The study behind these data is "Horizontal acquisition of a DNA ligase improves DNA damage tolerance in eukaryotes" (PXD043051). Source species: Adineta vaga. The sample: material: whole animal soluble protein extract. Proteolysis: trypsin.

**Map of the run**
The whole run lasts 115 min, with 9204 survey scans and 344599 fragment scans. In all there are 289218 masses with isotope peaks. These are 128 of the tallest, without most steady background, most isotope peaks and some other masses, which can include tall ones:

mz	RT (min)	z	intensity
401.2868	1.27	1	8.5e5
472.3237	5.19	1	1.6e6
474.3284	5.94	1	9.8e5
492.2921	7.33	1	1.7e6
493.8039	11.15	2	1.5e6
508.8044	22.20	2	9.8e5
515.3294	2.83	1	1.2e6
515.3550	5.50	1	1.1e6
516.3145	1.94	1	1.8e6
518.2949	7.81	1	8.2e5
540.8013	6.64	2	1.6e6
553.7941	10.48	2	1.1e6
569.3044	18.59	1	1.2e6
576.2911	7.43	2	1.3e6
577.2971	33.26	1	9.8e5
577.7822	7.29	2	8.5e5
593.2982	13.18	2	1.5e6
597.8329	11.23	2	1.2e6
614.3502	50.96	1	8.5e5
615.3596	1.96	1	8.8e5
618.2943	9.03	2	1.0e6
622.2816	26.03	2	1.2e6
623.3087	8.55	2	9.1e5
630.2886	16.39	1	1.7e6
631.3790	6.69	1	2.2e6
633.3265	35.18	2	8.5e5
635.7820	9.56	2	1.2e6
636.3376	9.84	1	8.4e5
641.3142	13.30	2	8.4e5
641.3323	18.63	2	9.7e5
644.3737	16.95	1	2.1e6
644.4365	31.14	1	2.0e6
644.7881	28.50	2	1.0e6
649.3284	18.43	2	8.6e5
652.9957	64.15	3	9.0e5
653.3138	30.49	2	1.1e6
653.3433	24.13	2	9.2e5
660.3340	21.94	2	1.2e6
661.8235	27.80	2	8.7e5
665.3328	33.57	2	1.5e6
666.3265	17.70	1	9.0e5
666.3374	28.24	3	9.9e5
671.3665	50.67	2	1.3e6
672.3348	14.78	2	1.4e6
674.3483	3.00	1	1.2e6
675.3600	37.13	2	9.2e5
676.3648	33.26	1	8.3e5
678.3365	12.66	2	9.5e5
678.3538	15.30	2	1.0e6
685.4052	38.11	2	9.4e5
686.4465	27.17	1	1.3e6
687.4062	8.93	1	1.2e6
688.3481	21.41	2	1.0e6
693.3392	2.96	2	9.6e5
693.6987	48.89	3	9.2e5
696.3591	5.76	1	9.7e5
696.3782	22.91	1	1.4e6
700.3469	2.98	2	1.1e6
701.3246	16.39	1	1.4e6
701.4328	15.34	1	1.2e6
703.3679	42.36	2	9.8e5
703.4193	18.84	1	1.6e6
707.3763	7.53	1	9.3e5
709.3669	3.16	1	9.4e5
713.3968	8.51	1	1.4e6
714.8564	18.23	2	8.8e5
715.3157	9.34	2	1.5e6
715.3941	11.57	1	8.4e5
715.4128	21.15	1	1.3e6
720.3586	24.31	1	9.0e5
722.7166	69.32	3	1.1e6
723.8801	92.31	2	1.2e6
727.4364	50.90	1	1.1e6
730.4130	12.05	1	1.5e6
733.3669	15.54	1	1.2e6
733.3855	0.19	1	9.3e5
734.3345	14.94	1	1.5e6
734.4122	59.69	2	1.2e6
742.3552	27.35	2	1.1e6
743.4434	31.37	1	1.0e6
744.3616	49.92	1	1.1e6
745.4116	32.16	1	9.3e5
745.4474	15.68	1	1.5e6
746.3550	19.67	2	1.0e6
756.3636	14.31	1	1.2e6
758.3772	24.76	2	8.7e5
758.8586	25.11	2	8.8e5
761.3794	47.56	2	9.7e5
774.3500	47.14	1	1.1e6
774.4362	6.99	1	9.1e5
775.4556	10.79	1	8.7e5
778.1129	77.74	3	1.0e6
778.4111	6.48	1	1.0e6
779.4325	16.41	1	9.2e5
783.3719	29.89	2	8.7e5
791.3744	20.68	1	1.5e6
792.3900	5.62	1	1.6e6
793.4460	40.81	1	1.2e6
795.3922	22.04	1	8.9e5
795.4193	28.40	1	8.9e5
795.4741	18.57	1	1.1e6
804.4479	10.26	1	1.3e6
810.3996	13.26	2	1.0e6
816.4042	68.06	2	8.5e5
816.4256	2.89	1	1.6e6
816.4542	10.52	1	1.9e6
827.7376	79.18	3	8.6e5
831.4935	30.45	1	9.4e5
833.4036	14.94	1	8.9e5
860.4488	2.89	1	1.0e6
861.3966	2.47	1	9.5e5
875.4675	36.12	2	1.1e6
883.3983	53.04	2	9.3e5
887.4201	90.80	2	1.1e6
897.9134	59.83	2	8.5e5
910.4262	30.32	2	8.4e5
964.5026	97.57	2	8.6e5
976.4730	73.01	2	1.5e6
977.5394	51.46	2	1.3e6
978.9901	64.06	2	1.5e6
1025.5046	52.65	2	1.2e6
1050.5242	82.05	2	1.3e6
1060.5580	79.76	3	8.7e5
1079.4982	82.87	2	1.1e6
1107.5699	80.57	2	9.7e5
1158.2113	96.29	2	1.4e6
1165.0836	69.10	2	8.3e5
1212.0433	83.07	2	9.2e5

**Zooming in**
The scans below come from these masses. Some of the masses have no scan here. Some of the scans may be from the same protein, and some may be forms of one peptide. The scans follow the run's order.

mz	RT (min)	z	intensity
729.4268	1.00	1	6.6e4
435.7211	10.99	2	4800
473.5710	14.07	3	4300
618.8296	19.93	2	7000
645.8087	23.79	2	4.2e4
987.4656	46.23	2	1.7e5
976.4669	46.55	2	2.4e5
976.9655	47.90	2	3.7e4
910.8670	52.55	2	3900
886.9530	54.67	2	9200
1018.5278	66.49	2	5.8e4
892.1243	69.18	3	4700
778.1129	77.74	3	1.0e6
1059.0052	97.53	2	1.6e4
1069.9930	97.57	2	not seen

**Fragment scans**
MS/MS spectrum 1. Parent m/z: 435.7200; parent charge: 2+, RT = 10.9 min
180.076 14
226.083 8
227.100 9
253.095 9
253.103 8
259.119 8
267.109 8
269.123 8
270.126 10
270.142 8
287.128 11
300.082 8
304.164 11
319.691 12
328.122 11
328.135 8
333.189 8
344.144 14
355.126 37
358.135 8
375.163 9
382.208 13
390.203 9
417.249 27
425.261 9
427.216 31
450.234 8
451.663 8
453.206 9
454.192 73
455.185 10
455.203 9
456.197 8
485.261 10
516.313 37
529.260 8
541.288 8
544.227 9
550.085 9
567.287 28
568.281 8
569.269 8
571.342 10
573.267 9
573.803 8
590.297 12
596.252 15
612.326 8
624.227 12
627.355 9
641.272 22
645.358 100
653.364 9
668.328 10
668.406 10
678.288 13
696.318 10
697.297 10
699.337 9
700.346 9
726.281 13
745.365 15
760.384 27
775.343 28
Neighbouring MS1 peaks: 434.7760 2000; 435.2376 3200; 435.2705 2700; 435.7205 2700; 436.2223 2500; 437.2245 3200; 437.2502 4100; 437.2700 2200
Top candidate: QD(-18.01)EVIER
Estimated confidence: possible, 50%
Next best: n/a
Explained peaks:
180.076 14 n/a
226.083 8 b2
227.100 9 n/a
253.095 9 n/a
253.103 8 n/a
259.119 8 n/a
267.109 8 n/a
269.123 8 n/a
270.126 10 n/a
270.142 8 n/a
287.128 11 n/a
300.082 8 n/a
304.164 11 y2
319.691 12 n/a
328.122 11 n/a
328.135 8 n/a
333.189 8 n/a
344.144 14 n/a
355.126 37 b3
358.135 8 n/a
375.163 9 n/a
382.208 13 n/a
390.203 9 n/a
417.249 27 y3
425.261 9 n/a
427.216 31 n/a
450.234 8 n/a
451.663 8 n/a
453.206 9 n/a
454.192 73 b4
455.185 10 n/a
455.203 9 n/a
456.197 8 n/a
485.261 10 n/a
516.313 37 y4
529.260 8 n/a
541.288 8 n/a
544.227 9 n/a
550.085 9 n/a
567.287 28 b5
568.281 8 n/a
569.269 8 n/a
571.342 10 n/a
573.267 9 n/a
573.803 8 n/a
590.297 12 n/a
596.252 15 n/a
612.326 8 n/a
624.227 12 n/a
627.355 9 y5-H2O
641.272 22 n/a
645.358 100 y5
653.364 9 n/a
668.328 10 a6
668.406 10 n/a
678.288 13 n/a
696.318 10 b6
697.297 10 n/a
699.337 9 n/a
700.346 9 n/a
726.281 13 n/a
745.365 15 n/a
760.384 27 n/a
775.343 28 n/a

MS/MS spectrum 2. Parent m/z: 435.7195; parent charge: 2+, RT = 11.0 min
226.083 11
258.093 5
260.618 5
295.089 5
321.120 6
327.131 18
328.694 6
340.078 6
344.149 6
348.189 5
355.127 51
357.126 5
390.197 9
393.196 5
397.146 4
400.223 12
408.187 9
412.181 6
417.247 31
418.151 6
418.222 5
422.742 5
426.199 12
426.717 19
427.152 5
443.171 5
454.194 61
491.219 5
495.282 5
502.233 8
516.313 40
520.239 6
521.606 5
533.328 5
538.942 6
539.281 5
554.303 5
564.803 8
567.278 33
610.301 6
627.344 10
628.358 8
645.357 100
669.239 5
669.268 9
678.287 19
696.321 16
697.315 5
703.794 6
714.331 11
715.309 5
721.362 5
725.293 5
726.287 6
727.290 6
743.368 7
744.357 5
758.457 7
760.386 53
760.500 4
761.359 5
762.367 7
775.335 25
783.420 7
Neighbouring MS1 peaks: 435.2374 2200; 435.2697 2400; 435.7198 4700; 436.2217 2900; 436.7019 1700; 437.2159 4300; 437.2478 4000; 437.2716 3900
Top candidate: not identified

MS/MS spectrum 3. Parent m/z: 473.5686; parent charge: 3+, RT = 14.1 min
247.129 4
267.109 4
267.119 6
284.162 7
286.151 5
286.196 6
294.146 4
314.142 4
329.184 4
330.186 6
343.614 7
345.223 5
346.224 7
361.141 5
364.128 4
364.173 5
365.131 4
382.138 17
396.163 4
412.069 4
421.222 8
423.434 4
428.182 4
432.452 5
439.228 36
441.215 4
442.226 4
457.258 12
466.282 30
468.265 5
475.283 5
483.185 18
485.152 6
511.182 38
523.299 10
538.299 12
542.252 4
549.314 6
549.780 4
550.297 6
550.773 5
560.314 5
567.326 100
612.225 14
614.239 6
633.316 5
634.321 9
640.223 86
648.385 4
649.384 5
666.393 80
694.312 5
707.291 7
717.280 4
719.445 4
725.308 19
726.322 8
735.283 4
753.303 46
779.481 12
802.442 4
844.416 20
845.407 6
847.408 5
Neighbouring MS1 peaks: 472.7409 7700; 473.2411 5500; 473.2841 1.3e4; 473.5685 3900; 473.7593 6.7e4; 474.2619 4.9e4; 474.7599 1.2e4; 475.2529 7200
Top candidate: HEDEELVTYRK
Estimated confidence: confident, 99%
Next best: n/a
Explained peaks:
247.129 4 n/a
267.109 4 b2
267.119 6 n/a
284.162 7 y4 2+
286.151 5 n/a
286.196 6 n/a
294.146 4 n/a
314.142 4 n/a
329.184 4 n/a
330.186 6 n/a
343.614 7 n/a
345.223 5 n/a
346.224 7 n/a
361.141 5 n/a
364.128 4 b3-H2O
364.173 5 n/a
365.131 4 n/a
382.138 17 b3
396.163 4 n/a
412.069 4 n/a
421.222 8 int TYR
423.434 4 n/a
428.182 4 n/a
432.452 5 n/a
439.228 36 n/a
441.215 4 n/a
442.226 4 n/a
457.258 12 n/a
466.282 30 y3
468.265 5 n/a
475.283 5 n/a
483.185 18 a4
485.152 6 n/a
511.182 38 b4
523.299 10 n/a
538.299 12 n/a
542.252 4 n/a
549.314 6 y4-H2O
549.780 4 n/a
550.297 6 y4-NH3
550.773 5 n/a
560.314 5 n/a
567.326 100 y4
612.225 14 a5
614.239 6 n/a
633.316 5 n/a
634.321 9 n/a
640.223 86 b5
648.385 4 y5-H2O
649.384 5 n/a
666.393 80 y5
694.312 5 n/a
707.291 7 n/a
717.280 4 n/a
719.445 4 n/a
725.308 19 a6
726.322 8 n/a
735.283 4 b6-H2O
753.303 46 b6
779.481 12 y6
802.442 4 n/a
844.416 20 n/a
845.407 6 n/a
847.408 5 n/a

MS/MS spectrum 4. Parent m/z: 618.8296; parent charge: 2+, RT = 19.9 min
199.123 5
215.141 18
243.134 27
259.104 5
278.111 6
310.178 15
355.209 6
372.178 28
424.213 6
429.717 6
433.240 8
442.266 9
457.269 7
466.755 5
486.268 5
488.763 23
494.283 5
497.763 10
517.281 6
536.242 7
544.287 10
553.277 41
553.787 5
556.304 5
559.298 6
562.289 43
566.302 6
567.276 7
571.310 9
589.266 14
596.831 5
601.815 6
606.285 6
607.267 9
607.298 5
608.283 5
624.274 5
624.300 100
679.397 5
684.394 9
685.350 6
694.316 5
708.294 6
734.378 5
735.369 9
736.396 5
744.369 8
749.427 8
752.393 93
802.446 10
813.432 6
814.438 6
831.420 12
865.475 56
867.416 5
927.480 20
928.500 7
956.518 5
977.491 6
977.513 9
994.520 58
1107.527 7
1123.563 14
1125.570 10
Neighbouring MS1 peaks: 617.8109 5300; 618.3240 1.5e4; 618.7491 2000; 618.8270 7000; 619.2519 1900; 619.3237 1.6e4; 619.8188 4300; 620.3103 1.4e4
Top candidate: LEEIKAENYK
Estimated confidence: confident, 99%
Next best: n/a
Explained peaks:
199.123 5 n/a
215.141 18 a2
243.134 27 b2
259.104 5 n/a
278.111 6 int NY
310.178 15 y2
355.209 6 n/a
372.178 28 b3
424.213 6 y3
429.717 6 n/a
433.240 8 y7 2+
442.266 9 int EIKA
457.269 7 n/a
466.755 5 n/a
486.268 5 n/a
488.763 23 y8-H2O 2+
494.283 5 n/a
497.763 10 y8 2+
517.281 6 n/a
536.242 7 y4-NH3
544.287 10 n/a
553.277 41 y9-H2O 2+
553.787 5 n/a
556.304 5 n/a
559.298 6 n/a
562.289 43 y9 2+
566.302 6 n/a
567.276 7 n/a
571.310 9 n/a
589.266 14 n/a
596.831 5 n/a
601.815 6 n/a
606.285 6 y5-H2O
607.267 9 y5-NH3
607.298 5 n/a
608.283 5 n/a
624.274 5 n/a
624.300 100 y5
679.397 5 n/a
684.394 9 b6
685.350 6 n/a
694.316 5 n/a
708.294 6 n/a
734.378 5 y6-H2O
735.369 9 y6-NH3
736.396 5 n/a
744.369 8 n/a
749.427 8 n/a
752.393 93 y6
802.446 10 n/a
813.432 6 b7
814.438 6 b7 13C
831.420 12 n/a
865.475 56 y7
867.416 5 n/a
927.480 20 b8
928.500 7 n/a
956.518 5 n/a
977.491 6 y8-NH3
977.513 9 n/a
994.520 58 y8
1107.527 7 n/a
1123.563 14 y9
1125.570 10 n/a

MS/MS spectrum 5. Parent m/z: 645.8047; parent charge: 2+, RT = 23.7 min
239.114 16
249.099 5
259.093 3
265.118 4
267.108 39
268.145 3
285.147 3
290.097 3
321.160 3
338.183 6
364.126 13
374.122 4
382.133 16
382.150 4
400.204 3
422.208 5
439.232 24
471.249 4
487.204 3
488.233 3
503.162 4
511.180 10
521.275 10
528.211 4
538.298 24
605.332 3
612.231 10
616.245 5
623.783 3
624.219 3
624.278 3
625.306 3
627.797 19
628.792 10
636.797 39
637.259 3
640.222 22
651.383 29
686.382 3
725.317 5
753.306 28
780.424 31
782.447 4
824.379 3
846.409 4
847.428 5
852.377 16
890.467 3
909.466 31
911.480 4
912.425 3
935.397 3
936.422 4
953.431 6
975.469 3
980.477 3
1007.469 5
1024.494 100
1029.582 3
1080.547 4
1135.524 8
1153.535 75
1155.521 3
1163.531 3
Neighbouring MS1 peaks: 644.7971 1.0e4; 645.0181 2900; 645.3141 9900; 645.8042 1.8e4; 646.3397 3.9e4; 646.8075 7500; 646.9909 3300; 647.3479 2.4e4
Against scan 3, the neutral mass is about 128.09 Da lighter. Shared peaks include that scan's b2, b3, b4, b5 and b6. Shifted by that mass: scan 3's y4 to 439.23 (y3 here), y5 to 538.30 (y4 here), y6 to 651.38 (y5 here).
Top candidate: HEDEELVTYR
Estimated confidence: confident, 99%
Next best: n/a
Explained peaks:
239.114 16 a2
249.099 5 b2-H2O
259.093 3 int EE
265.118 4 int TY
267.108 39 b2
268.145 3 n/a
285.147 3 n/a
290.097 3 n/a
321.160 3 y2-NH3
338.183 6 y2
364.126 13 b3-H2O
374.122 4 int EDE
382.133 16 b3
382.150 4 n/a
400.204 3 n/a
422.208 5 y3-NH3
439.232 24 y3
471.249 4 int EELV
487.204 3 int DEEL
488.233 3 n/a
503.162 4 int EDEE
511.180 10 b4
521.275 10 y4-NH3
528.211 4 n/a
538.298 24 y4
605.332 3 n/a
612.231 10 n/a
616.245 5 n/a
623.783 3 n/a
624.219 3 n/a
624.278 3 n/a
625.306 3 n/a
627.797 19 n/a
628.792 10 n/a
636.797 39 prec-H2O 2+
637.259 3 n/a
640.222 22 b5
651.383 29 y5
686.382 3 n/a
725.317 5 n/a
753.306 28 b6
780.424 31 y6
782.447 4 n/a
824.379 3 a7
846.409 4 n/a
847.428 5 n/a
852.377 16 b7
890.467 3 n/a
909.466 31 y7
911.480 4 n/a
912.425 3 n/a
935.397 3 b8-H2O
936.422 4 n/a
953.431 6 b8
975.469 3 n/a
980.477 3 n/a
1007.469 5 y8-NH3
1024.494 100 y8
1029.582 3 n/a
1080.547 4 n/a
1135.524 8 y9-H2O
1153.535 75 y9
1155.521 3 n/a
1163.531 3 n/a

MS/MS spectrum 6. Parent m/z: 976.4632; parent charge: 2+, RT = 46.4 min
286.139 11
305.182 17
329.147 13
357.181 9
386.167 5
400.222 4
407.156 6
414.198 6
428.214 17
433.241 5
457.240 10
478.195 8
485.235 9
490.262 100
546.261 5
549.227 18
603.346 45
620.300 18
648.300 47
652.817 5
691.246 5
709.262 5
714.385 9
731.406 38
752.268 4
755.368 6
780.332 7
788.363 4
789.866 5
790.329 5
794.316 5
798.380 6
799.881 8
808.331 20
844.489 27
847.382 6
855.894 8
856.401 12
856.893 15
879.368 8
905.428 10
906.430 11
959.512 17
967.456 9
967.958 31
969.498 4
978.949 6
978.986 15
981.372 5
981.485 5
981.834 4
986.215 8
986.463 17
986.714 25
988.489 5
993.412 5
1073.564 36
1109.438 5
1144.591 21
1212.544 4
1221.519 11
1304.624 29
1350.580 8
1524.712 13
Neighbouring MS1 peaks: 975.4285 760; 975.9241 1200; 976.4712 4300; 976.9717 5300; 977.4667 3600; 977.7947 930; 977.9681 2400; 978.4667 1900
Top candidate: AAVDAGYC(+57.02)ANDLQIGQTGK
Estimated confidence: confident, 99%
Next best: n/a
Explained peaks:
286.139 11 int AVD
305.182 17 y3
329.147 13 n/a
357.181 9 b4
386.167 5 n/a
400.222 4 a5
407.156 6 int DAGY
414.198 6 int ANDL
428.214 17 b5
433.241 5 y4
457.240 10 a6
478.195 8 n/a
485.235 9 b6
490.262 100 y5
546.261 5 n/a
549.227 18 n/a
603.346 45 y6
620.300 18 a7
648.300 47 b7
652.817 5 y12 2+
691.246 5 n/a
709.262 5 n/a
714.385 9 y7-NH3
731.406 38 y7
752.268 4 n/a
755.368 6 n/a
780.332 7 a8
788.363 4 n/a
789.866 5 y15-NH3 2+
790.329 5 n/a
794.316 5 n/a
798.380 6 y15 2+
799.881 8 n/a
808.331 20 b8
844.489 27 y8
847.382 6 y16-NH3 2+
855.894 8 y16 2+
856.401 12 y16 2+ 13C
856.893 15 n/a
879.368 8 b9
905.428 10 y17 2+
906.430 11 n/a
959.512 17 y9
967.456 9 prec-H2O 2+
967.958 31 prec-NH3 2+
969.498 4 n/a
978.949 6 n/a
978.986 15 n/a
981.372 5 n/a
981.485 5 n/a
981.834 4 n/a
986.215 8 n/a
986.463 17 n/a
986.714 25 n/a
988.489 5 n/a
993.412 5 b10
1073.564 36 y10
1109.438 5 n/a
1144.591 21 y11
1212.544 4 n/a
1221.519 11 b12
1304.624 29 y12
1350.580 8 n/a
1524.712 13 y14

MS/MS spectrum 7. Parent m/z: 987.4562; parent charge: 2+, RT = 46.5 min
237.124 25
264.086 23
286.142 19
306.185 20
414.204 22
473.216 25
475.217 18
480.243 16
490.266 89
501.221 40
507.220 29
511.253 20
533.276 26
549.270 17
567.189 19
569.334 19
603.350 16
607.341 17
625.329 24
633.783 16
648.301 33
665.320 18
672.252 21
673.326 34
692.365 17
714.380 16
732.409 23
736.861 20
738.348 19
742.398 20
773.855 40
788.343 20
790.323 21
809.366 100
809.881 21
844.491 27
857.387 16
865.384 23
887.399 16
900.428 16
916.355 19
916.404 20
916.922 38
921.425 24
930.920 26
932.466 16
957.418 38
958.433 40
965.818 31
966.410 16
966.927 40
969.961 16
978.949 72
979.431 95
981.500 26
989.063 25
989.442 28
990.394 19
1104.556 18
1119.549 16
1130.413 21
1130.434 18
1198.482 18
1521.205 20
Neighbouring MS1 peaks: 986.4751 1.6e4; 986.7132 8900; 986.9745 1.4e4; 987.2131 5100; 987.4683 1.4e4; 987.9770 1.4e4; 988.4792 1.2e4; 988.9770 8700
Top candidate: AAVDAGYC(+57.02)ANDLQIGQTGK, carrying a sodium ion in place of a proton (+21.982 Da) at an undetermined site
Estimated confidence: possible, 40%
Next best: n/a
Explained peaks:
237.124 25 n/a
264.086 23 n/a
286.142 19 int AVD
306.185 20 n/a
414.204 22 n/a
473.216 25 n/a
475.217 18 n/a
480.243 16 n/a
490.266 89 y5
501.221 40 n/a
507.220 29 n/a
511.253 20 n/a
533.276 26 n/a
549.270 17 n/a
567.189 19 n/a
569.334 19 n/a
603.350 16 y6
607.341 17 n/a
625.329 24 n/a
633.783 16 n/a
648.301 33 b7
665.320 18 n/a
672.252 21 n/a
673.326 34 n/a
692.365 17 n/a
714.380 16 y7-NH3
732.409 23 n/a
736.861 20 n/a
738.348 19 n/a
742.398 20 n/a
773.855 40 y14 2+
788.343 20 n/a
790.323 21 b8-H2O
809.366 100 y15 2+
809.881 21 n/a
844.491 27 y8
857.387 16 n/a
865.384 23 n/a
887.399 16 n/a
900.428 16 n/a
916.355 19 n/a
916.404 20 y17 2+
916.922 38 n/a
921.425 24 n/a
930.920 26 n/a
932.466 16 n/a
957.418 38 n/a
958.433 40 n/a
965.818 31 n/a
966.410 16 n/a
966.927 40 n/a
969.961 16 n/a
978.949 72 prec-NH3 2+
979.431 95 n/a
981.500 26 y9
989.063 25 n/a
989.442 28 n/a
990.394 19 n/a
1104.556 18 n/a
1119.549 16 n/a
1130.413 21 b11
1130.434 18 n/a
1198.482 18 n/a
1521.205 20 n/a

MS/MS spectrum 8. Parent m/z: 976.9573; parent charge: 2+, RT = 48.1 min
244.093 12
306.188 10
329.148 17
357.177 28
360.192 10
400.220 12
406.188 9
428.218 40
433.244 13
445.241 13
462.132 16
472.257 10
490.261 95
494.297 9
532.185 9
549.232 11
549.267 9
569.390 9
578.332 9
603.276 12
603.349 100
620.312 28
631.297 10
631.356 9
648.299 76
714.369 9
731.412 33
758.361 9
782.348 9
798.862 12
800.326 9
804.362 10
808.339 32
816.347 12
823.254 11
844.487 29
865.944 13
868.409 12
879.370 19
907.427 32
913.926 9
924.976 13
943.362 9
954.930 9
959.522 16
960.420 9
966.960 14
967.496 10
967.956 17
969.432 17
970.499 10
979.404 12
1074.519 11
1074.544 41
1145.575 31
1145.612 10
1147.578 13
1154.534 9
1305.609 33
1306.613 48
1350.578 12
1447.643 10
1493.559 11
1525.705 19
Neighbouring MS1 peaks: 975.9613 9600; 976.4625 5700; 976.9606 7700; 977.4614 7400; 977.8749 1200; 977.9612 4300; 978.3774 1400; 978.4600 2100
Against scan 6, this peptide measures about 0.99 Da heavier. Recurring here: that scan's b8, b9, y4, y5, y6, y7, y8 and y9. Shifted by that mass, divided by the ion's charge: scan 6's y10 to 1074.54, y11 to 1145.58, y12 to 1305.61, y14 to 1525.71, y15 2+ to 798.86.
Top candidate: AAVDAGYC(+57.02)AN(+0.98)DLQIGQTGK
Estimated confidence: confident, 99%
Next best: n/a
Explained peaks:
244.093 12 int DAG
306.188 10 n/a
329.148 17 n/a
357.177 28 b4
360.192 10 n/a
400.220 12 a5
406.188 9 n/a
428.218 40 b5
433.244 13 y4
445.241 13 n/a
462.132 16 int C(+57.02)AN(+0.98)D
472.257 10 y5-H2O
490.261 95 y5
494.297 9 n/a
532.185 9 n/a
549.232 11 n/a
549.267 9 n/a
569.390 9 n/a
578.332 9 n/a
603.276 12 n/a
603.349 100 y6
620.312 28 n/a
631.297 10 n/a
631.356 9 n/a
648.299 76 b7
714.369 9 y7-NH3
731.412 33 y7
758.361 9 n/a
782.348 9 n/a
798.862 12 y15 2+
800.326 9 n/a
804.362 10 n/a
808.339 32 b8
816.347 12 n/a
823.254 11 n/a
844.487 29 y8
865.944 13 n/a
868.409 12 n/a
879.370 19 b9
907.427 32 n/a
913.926 9 n/a
924.976 13 n/a
943.362 9 n/a
954.930 9 n/a
959.522 16 y9
960.420 9 n/a
966.960 14 n/a
967.496 10 n/a
967.956 17 prec-H2O 2+
969.432 17 n/a
970.499 10 n/a
979.404 12 n/a
1074.519 11 n/a
1074.544 41 y10
1145.575 31 y11
1145.612 10 n/a
1147.578 13 n/a
1154.534 9 n/a
1305.609 33 y12
1306.613 48 y12 13C
1350.578 12 b13
1447.643 10 n/a
1493.559 11 n/a
1525.705 19 y14

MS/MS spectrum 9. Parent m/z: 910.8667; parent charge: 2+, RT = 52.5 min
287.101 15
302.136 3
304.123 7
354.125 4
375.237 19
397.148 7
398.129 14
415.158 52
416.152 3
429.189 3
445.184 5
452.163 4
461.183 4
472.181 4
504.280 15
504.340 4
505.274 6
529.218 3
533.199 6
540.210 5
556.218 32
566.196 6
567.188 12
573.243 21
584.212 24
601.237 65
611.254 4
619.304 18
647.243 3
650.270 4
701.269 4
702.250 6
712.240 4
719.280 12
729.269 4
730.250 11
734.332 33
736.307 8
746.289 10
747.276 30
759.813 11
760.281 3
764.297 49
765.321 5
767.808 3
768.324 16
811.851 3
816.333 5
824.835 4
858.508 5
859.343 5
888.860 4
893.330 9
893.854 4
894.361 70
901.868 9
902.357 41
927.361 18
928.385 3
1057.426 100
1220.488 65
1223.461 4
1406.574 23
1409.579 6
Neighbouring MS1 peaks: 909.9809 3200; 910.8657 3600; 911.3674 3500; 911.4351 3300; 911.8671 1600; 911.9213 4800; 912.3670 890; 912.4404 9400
Top candidate: DGNQWYYC(+57.02)DDESIR
Estimated confidence: confident, 99%
Next best: n/a
Explained peaks:
287.101 15 b3
302.136 3 n/a
304.123 7 n/a
354.125 4 n/a
375.237 19 y3
397.148 7 b4-H2O
398.129 14 b4-NH3
415.158 52 b4
416.152 3 n/a
429.189 3 int NQW
445.184 5 n/a
452.163 4 n/a
461.183 4 n/a
472.181 4 n/a
504.280 15 y4
504.340 4 n/a
505.274 6 n/a
529.218 3 y8 2+
533.199 6 n/a
540.210 5 n/a
556.218 32 n/a
566.196 6 n/a
567.188 12 n/a
573.243 21 a5
584.212 24 b5-NH3
601.237 65 b5
611.254 4 n/a
619.304 18 y5
647.243 3 n/a
650.270 4 n/a
701.269 4 n/a
702.250 6 n/a
712.240 4 n/a
719.280 12 n/a
729.269 4 n/a
730.250 11 n/a
734.332 33 y6
736.307 8 a6
746.289 10 b6-H2O
747.276 30 b6-NH3
759.813 11 n/a
760.281 3 n/a
764.297 49 b6
765.321 5 n/a
767.808 3 y11 2+
768.324 16 n/a
811.851 3 n/a
816.333 5 y12-NH3 2+
824.835 4 y12 2+
858.508 5 n/a
859.343 5 n/a
888.860 4 n/a
893.330 9 n/a
893.854 4 n/a
894.361 70 y7
901.868 9 prec-H2O 2+
902.357 41 prec-NH3 2+
927.361 18 b7
928.385 3 n/a
1057.426 100 y8
1220.488 65 y9
1223.461 4 n/a
1406.574 23 y10
1409.579 6 n/a

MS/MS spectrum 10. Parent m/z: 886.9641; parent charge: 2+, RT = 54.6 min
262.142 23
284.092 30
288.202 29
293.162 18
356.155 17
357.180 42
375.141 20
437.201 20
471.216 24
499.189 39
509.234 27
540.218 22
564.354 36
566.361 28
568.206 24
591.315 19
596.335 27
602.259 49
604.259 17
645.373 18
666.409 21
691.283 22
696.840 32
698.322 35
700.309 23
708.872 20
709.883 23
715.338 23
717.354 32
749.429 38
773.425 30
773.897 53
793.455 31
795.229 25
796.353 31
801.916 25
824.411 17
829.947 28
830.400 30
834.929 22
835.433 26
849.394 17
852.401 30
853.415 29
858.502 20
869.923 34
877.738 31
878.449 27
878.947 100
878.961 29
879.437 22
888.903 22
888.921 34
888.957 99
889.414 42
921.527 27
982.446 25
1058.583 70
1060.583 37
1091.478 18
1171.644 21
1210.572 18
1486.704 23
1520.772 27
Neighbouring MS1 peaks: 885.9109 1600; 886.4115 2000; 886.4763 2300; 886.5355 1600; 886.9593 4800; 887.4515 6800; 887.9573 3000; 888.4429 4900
Top candidate: NLENMIHQQTYIIR
Estimated confidence: confident, 99%
Next best: n/a
Explained peaks:
262.142 23 n/a
284.092 30 n/a
288.202 29 y2
293.162 18 n/a
356.155 17 n/a
357.180 42 b3
375.141 20 n/a
437.201 20 n/a
471.216 24 b4
499.189 39 n/a
509.234 27 n/a
540.218 22 n/a
564.354 36 y4
566.361 28 n/a
568.206 24 n/a
591.315 19 n/a
596.335 27 n/a
602.259 49 b5
604.259 17 n/a
645.373 18 n/a
666.409 21 n/a
691.283 22 n/a
696.840 32 n/a
698.322 35 b6-NH3
700.309 23 n/a
708.872 20 y11 2+
709.883 23 n/a
715.338 23 b6
717.354 32 n/a
749.429 38 n/a
773.425 30 n/a
773.897 53 n/a
793.455 31 y6
795.229 25 n/a
796.353 31 n/a
801.916 25 n/a
824.411 17 a7
829.947 28 y13 2+
830.400 30 n/a
834.929 22 n/a
835.433 26 n/a
849.394 17 n/a
852.401 30 b7
853.415 29 n/a
858.502 20 n/a
869.923 34 n/a
877.738 31 n/a
878.449 27 prec-NH3 2+
878.947 100 n/a
878.961 29 n/a
879.437 22 n/a
888.903 22 n/a
888.921 34 n/a
888.957 99 n/a
889.414 42 n/a
921.527 27 y7
982.446 25 n/a
1058.583 70 y8
1060.583 37 n/a
1091.478 18 b9-NH3
1171.644 21 y9
1210.572 18 n/a
1486.704 23 n/a
1520.772 27 n/a

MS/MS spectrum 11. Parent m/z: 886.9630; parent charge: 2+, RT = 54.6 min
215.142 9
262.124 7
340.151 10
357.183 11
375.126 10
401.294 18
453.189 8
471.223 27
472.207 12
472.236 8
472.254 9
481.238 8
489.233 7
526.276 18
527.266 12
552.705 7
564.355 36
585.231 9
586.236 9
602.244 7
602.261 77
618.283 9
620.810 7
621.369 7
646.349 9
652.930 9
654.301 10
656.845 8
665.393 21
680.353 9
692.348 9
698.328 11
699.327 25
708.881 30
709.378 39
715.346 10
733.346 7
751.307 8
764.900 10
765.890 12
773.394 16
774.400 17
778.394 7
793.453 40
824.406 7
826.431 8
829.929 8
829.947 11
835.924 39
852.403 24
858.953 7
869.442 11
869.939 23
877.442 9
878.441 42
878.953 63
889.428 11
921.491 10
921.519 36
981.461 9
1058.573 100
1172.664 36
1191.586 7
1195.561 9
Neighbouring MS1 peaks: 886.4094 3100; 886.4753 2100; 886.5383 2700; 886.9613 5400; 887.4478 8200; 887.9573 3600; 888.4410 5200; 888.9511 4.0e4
Same precursor as scan 10 and at about the same time. The peaks in common include that scan's b6, b7, y4, y6, y7, y8, y11 2+ and y13 2+.
Top candidate: NLENMIHQQTYIIR
Estimated confidence: confident, 99%
Next best: n/a
Explained peaks:
215.142 9 n/a
262.124 7 n/a
340.151 10 b3-NH3
357.183 11 b3
375.126 10 n/a
401.294 18 y3
453.189 8 n/a
471.223 27 b4
472.207 12 n/a
472.236 8 n/a
472.254 9 n/a
481.238 8 n/a
489.233 7 n/a
526.276 18 n/a
527.266 12 n/a
552.705 7 n/a
564.355 36 y4
585.231 9 b5-NH3
586.236 9 n/a
602.244 7 n/a
602.261 77 b5
618.283 9 n/a
620.810 7 n/a
621.369 7 n/a
646.349 9 n/a
652.930 9 n/a
654.301 10 n/a
656.845 8 n/a
665.393 21 y5
680.353 9 n/a
692.348 9 n/a
698.328 11 b6-NH3
699.327 25 n/a
708.881 30 y11 2+
709.378 39 y11 2+ 13C
715.346 10 b6
733.346 7 n/a
751.307 8 n/a
764.900 10 n/a
765.890 12 n/a
773.394 16 y12 2+
774.400 17 n/a
778.394 7 n/a
793.453 40 y6
824.406 7 a7
826.431 8 n/a
829.929 8 y13 2+
829.947 11 n/a
835.924 39 n/a
852.403 24 b7
858.953 7 n/a
869.442 11 n/a
869.939 23 n/a
877.442 9 n/a
878.441 42 prec-NH3 2+
878.953 63 n/a
889.428 11 n/a
921.491 10 n/a
921.519 36 y7
981.461 9 n/a
1058.573 100 y8
1172.664 36 n/a
1191.586 7 n/a
1195.561 9 n/a

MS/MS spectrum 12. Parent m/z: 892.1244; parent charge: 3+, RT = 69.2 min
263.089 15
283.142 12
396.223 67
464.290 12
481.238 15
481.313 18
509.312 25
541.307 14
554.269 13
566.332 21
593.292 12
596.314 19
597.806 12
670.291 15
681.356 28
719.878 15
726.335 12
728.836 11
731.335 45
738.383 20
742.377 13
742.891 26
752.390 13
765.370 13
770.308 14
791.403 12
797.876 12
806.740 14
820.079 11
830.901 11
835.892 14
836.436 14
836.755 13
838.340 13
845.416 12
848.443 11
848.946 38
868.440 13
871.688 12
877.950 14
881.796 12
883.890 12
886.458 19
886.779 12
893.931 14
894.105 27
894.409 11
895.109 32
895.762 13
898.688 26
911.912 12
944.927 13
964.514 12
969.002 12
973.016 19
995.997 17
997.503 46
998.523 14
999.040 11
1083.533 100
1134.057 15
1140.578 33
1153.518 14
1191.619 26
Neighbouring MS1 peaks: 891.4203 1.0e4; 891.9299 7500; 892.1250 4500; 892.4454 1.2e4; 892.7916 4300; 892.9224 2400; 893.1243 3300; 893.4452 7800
Top candidate: no reliable match

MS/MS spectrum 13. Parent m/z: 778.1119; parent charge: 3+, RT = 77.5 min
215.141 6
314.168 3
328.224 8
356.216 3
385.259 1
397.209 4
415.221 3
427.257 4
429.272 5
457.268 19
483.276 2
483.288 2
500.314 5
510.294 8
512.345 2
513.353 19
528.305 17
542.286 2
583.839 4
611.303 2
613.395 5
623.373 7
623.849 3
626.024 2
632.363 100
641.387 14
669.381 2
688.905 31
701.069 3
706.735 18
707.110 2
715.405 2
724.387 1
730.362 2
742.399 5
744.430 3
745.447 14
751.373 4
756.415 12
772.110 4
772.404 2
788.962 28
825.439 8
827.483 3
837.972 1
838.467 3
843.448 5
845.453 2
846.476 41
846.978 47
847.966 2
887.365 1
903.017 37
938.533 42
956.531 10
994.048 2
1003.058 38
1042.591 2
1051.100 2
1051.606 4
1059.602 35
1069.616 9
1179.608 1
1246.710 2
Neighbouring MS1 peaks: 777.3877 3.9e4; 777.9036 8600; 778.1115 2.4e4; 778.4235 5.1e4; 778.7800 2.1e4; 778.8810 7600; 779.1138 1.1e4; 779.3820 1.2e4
Top candidate: TLLEALDTVIPPSRPTDKPLR
Estimated confidence: likely, 75%
Next best: n/a
Explained peaks:
215.141 6 b2
314.168 3 n/a
328.224 8 b3
356.216 3 y6-H2O 2+
385.259 1 y3
397.209 4 n/a
415.221 3 n/a
427.257 4 int LLEA
429.272 5 a4
457.268 19 b4
483.276 2 y8-NH3 2+
483.288 2 n/a
500.314 5 n/a
510.294 8 b5-H2O
512.345 2 n/a
513.353 19 y4
528.305 17 b5
542.286 2 n/a
583.839 4 y10 2+
611.303 2 n/a
613.395 5 a6
623.373 7 b6-H2O
623.849 3 y11-NH3 2+
626.024 2 n/a
632.363 100 y11 2+
641.387 14 b6
669.381 2 n/a
688.905 31 y12 2+
701.069 3 n/a
706.735 18 y19 3+
707.110 2 n/a
715.405 2 n/a
724.387 1 n/a
730.362 2 n/a
742.399 5 n/a
744.430 3 y20 3+
745.447 14 n/a
751.373 4 n/a
756.415 12 b7
772.110 4 prec-H2O 3+
772.404 2 n/a
788.962 28 y14 2+
825.439 8 n/a
827.483 3 n/a
837.972 1 y15-NH3 2+
838.467 3 y15-NH3 2+ 13C
843.448 5 n/a
845.453 2 n/a
846.476 41 y15 2+
846.978 47 y15 2+ 13C
847.966 2 n/a
887.365 1 n/a
903.017 37 y16 2+
938.533 42 y17 2+
956.531 10 b9
994.048 2 y18-H2O 2+
1003.058 38 y18 2+
1042.591 2 n/a
1051.100 2 y19-NH3 2+
1051.606 4 b10-H2O
1059.602 35 y19 2+
1069.616 9 b10
1179.608 1 n/a
1246.710 2 n/a

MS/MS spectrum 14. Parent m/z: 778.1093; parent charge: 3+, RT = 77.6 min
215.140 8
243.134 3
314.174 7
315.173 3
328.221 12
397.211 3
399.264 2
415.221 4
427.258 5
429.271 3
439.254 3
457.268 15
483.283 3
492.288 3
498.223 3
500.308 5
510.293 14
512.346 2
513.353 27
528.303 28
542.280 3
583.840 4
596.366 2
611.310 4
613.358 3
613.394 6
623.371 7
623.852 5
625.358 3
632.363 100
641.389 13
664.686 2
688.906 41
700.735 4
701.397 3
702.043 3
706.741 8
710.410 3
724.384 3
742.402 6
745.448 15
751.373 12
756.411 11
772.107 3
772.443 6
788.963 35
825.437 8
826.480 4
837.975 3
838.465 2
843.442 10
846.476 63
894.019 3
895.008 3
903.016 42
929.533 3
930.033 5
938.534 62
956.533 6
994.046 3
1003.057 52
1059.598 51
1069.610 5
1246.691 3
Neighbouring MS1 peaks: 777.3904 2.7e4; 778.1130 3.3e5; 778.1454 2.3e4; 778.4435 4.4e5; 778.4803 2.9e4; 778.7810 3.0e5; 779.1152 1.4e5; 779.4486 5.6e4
Top candidate: TLLEALDTVIPPSRPTDKPLR
Estimated confidence: likely, 75%
Next best: n/a
Explained peaks:
215.140 8 b2
243.134 3 int LE
314.174 7 int LEA
315.173 3 n/a
328.221 12 b3
397.211 3 n/a
399.264 2 n/a
415.221 4 n/a
427.258 5 int LLEA
429.271 3 a4
439.254 3 b4-H2O
457.268 15 b4
483.283 3 y8-NH3 2+
492.288 3 n/a
498.223 3 n/a
500.308 5 a5
510.293 14 b5-H2O
512.346 2 n/a
513.353 27 y4
528.303 28 b5
542.280 3 n/a
583.840 4 y10 2+
596.366 2 n/a
611.310 4 n/a
613.358 3 n/a
613.394 6 a6
623.371 7 b6-H2O
623.852 5 y11-NH3 2+
625.358 3 n/a
632.363 100 y11 2+
641.389 13 b6
664.686 2 n/a
688.906 41 y12 2+
700.735 4 n/a
701.397 3 n/a
702.043 3 n/a
706.741 8 y19 3+
710.410 3 n/a
724.384 3 n/a
742.402 6 n/a
745.448 15 n/a
751.373 12 n/a
756.411 11 b7
772.107 3 prec-H2O 3+
772.443 6 prec-NH3 3+
788.963 35 y14 2+
825.437 8 n/a
826.480 4 y7
837.975 3 y15-NH3 2+
838.465 2 n/a
843.442 10 n/a
846.476 63 y15 2+
894.019 3 y16-H2O 2+
895.008 3 n/a
903.016 42 y16 2+
929.533 3 y17-H2O 2+
930.033 5 y17-NH3 2+
938.534 62 y17 2+
956.533 6 b9
994.046 3 y18-H2O 2+
1003.057 52 y18 2+
1059.598 51 y19 2+
1069.610 5 b10
1246.691 3 y11-NH3

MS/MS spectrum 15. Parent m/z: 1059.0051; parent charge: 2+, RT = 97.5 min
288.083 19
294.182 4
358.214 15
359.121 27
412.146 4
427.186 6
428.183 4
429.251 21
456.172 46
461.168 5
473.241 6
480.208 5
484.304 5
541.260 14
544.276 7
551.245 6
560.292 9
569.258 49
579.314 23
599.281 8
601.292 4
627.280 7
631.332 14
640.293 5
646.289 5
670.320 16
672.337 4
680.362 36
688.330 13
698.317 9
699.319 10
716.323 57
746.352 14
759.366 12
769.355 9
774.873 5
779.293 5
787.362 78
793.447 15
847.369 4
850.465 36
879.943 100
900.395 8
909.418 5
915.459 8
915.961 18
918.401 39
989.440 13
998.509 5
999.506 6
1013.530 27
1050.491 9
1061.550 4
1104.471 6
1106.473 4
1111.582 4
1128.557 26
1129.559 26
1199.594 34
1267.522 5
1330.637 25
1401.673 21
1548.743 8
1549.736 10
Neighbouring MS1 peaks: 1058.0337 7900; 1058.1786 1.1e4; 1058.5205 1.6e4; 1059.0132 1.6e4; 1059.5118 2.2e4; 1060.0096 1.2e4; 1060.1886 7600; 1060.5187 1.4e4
Top candidate: DGDAPIFAMADYGLTGDLFK
Estimated confidence: confident, 99%
Next best: n/a
Explained peaks:
288.083 19 b3
294.182 4 y2
358.214 15 int PIF
359.121 27 b4
412.146 4 n/a
427.186 6 n/a
428.183 4 n/a
429.251 21 int APIF
456.172 46 b5
461.168 5 n/a
473.241 6 n/a
480.208 5 n/a
484.304 5 n/a
541.260 14 a6
544.276 7 n/a
551.245 6 b6-H2O
560.292 9 int PIFAM
569.258 49 b6
579.314 23 y5
599.281 8 n/a
601.292 4 n/a
627.280 7 n/a
631.332 14 n/a
640.293 5 n/a
646.289 5 n/a
670.320 16 n/a
672.337 4 n/a
680.362 36 y6
688.330 13 a7
698.317 9 b7-H2O
699.319 10 n/a
716.323 57 b7
746.352 14 n/a
759.366 12 a8
769.355 9 b8-H2O
774.873 5 y14 2+
779.293 5 n/a
787.362 78 b8
793.447 15 y7
847.369 4 n/a
850.465 36 y8
879.943 100 y16 2+
900.395 8 b9-H2O
909.418 5 n/a
915.459 8 y17 2+
915.961 18 n/a
918.401 39 b9
989.440 13 b10
998.509 5 n/a
999.506 6 n/a
1013.530 27 y9
1050.491 9 prec-NH3 2+
1061.550 4 n/a
1104.471 6 b11
1106.473 4 n/a
1111.582 4 n/a
1128.557 26 y10
1129.559 26 y10 13C
1199.594 34 y11
1267.522 5 b12
1330.637 25 y12
1401.673 21 y13
1548.743 8 y14
1549.736 10 y14 13C

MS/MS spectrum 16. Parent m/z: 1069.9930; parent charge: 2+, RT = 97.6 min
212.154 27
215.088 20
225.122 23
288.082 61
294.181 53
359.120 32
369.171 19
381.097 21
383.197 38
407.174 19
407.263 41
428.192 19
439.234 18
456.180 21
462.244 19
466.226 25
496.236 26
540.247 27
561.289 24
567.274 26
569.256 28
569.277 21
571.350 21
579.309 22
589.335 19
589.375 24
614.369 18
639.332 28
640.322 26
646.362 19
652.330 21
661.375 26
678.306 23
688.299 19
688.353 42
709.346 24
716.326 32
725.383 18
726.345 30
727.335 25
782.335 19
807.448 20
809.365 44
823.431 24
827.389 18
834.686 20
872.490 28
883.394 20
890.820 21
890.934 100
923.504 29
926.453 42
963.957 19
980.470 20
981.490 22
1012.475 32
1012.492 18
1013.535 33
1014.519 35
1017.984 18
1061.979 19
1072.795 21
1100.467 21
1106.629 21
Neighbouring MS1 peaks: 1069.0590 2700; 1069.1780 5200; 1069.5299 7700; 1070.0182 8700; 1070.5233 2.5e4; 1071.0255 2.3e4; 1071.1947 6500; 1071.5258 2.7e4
Relative to scan 15, this peptide measures about 21.98 Da heavier. The peaks in common include that scan's b3, b4, b6, b7, y2, y5 and y9. Moved by the same mass, divided by the ion's charge: scan 15's y16 2+ to 890.93, y17 2+ to 926.45.
Top candidate: DGDAPIFAMADYGLTGDLFK, carrying a sodium ion in place of a proton (+21.982 Da) at an undetermined site
Estimated confidence: probable, 90%
Next best: n/a
Explained peaks:
212.154 27 n/a
215.088 20 n/a
225.122 23 n/a
288.082 61 b3
294.181 53 y2
359.120 32 b4
369.171 19 n/a
381.097 21 n/a
383.197 38 n/a
407.174 19 n/a
407.263 41 y3
428.192 19 n/a
439.234 18 n/a
456.180 21 n/a
462.244 19 n/a
466.226 25 n/a
496.236 26 n/a
540.247 27 n/a
561.289 24 n/a
567.274 26 n/a
569.256 28 b6
569.277 21 n/a
571.350 21 n/a
579.309 22 y5
589.335 19 n/a
589.375 24 n/a
614.369 18 n/a
639.332 28 n/a
640.322 26 n/a
646.362 19 n/a
652.330 21 n/a
661.375 26 n/a
678.306 23 n/a
688.299 19 n/a
688.353 42 n/a
709.346 24 n/a
716.326 32 b7
725.383 18 n/a
726.345 30 n/a
727.335 25 n/a
782.335 19 n/a
807.448 20 n/a
809.365 44 n/a
823.431 24 n/a
827.389 18 n/a
834.686 20 n/a
872.490 28 n/a
883.394 20 n/a
890.820 21 n/a
890.934 100 y16 2+
923.504 29 n/a
926.453 42 y17 2+
963.957 19 n/a
980.470 20 n/a
981.490 22 n/a
1012.475 32 y19 2+
1012.492 18 n/a
1013.535 33 y9
1014.519 35 n/a
1017.984 18 n/a
1061.979 19 n/a
1072.795 21 n/a
1100.467 21 n/a
1106.629 21 n/a

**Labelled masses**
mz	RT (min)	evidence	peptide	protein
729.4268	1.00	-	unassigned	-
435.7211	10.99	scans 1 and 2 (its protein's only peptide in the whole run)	QD(-18.01)EVIER (uncertain)	PH domain-containing protein (A0A819E5E6), if the peptide is right (rests on one peptide)
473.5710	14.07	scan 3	HEDEELVTYRK	ODAD1 central coiled coil region domain-containing protein (A0A814B936)
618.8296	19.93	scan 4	LEEIKAENYK	Ubiquitin carboxyl-terminal hydrolase (A0A814GWS6)
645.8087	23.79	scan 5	HEDEELVTYR	ODAD1 central coiled coil region domain-containing protein (A0A814B936)
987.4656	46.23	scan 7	AAVDAGYC(+57.02)ANDLQIGQTGK and a sodium ion in place of a proton (+21.982 Da), position not fixed by the fragments (only a guess)	Electron transfer flavoprotein subunit alpha (A0A814HSD8), if the peptide is right
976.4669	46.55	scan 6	AAVDAGYC(+57.02)ANDLQIGQTGK	Electron transfer flavoprotein subunit alpha (A0A814HSD8)
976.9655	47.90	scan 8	AAVDAGYC(+57.02)AN(+0.98)DLQIGQTGK	Electron transfer flavoprotein subunit alpha (A0A814HSD8)
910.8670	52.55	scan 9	DGNQWYYC(+57.02)DDESIR	Ubiquitin carboxyl-terminal hydrolase (A0A814GWS6)
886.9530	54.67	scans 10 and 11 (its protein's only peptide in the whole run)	NLENMIHQQTYIIR	PH domain-containing protein (A0A819E5E6) (rests on one peptide)
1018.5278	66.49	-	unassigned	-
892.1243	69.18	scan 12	unassigned	-
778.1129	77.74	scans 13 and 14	TLLEALDTVIPPSRPTDKPLR (uncertain)	-
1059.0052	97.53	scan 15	DGDAPIFAMADYGLTGDLFK	Electron transfer flavoprotein subunit alpha (A0A814HSD8)
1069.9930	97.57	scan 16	DGDAPIFAMADYGLTGDLFK and a sodium ion in place of a proton (+21.982 Da), position not fixed by the fragments	Electron transfer flavoprotein subunit alpha (A0A814HSD8)

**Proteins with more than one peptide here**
- Scans 3 and 5: 2 peptides of ODAD1 central coiled coil region domain-containing protein (EDS130_LOCUS10900, A0A814B936, Adineta ricciae). These scans cover residues 263-273 of its 572 residues.
- Scans 4 and 9: 2 peptides of Ubiquitin carboxyl-terminal hydrolase (EDS130_LOCUS14952, A0A814GWS6, Adineta ricciae). These scans cover residues 654-663 and 834-847 of its 880 residues.
- Scans 6, 8, 15 and 16: 2 peptides of Electron transfer flavoprotein subunit alpha (VCS650_LOCUS15428, A0A814HSD8, Adineta steineri). These scans cover residues 329-347 and 381-400 of its 412 residues. Scan 7 may belong here too.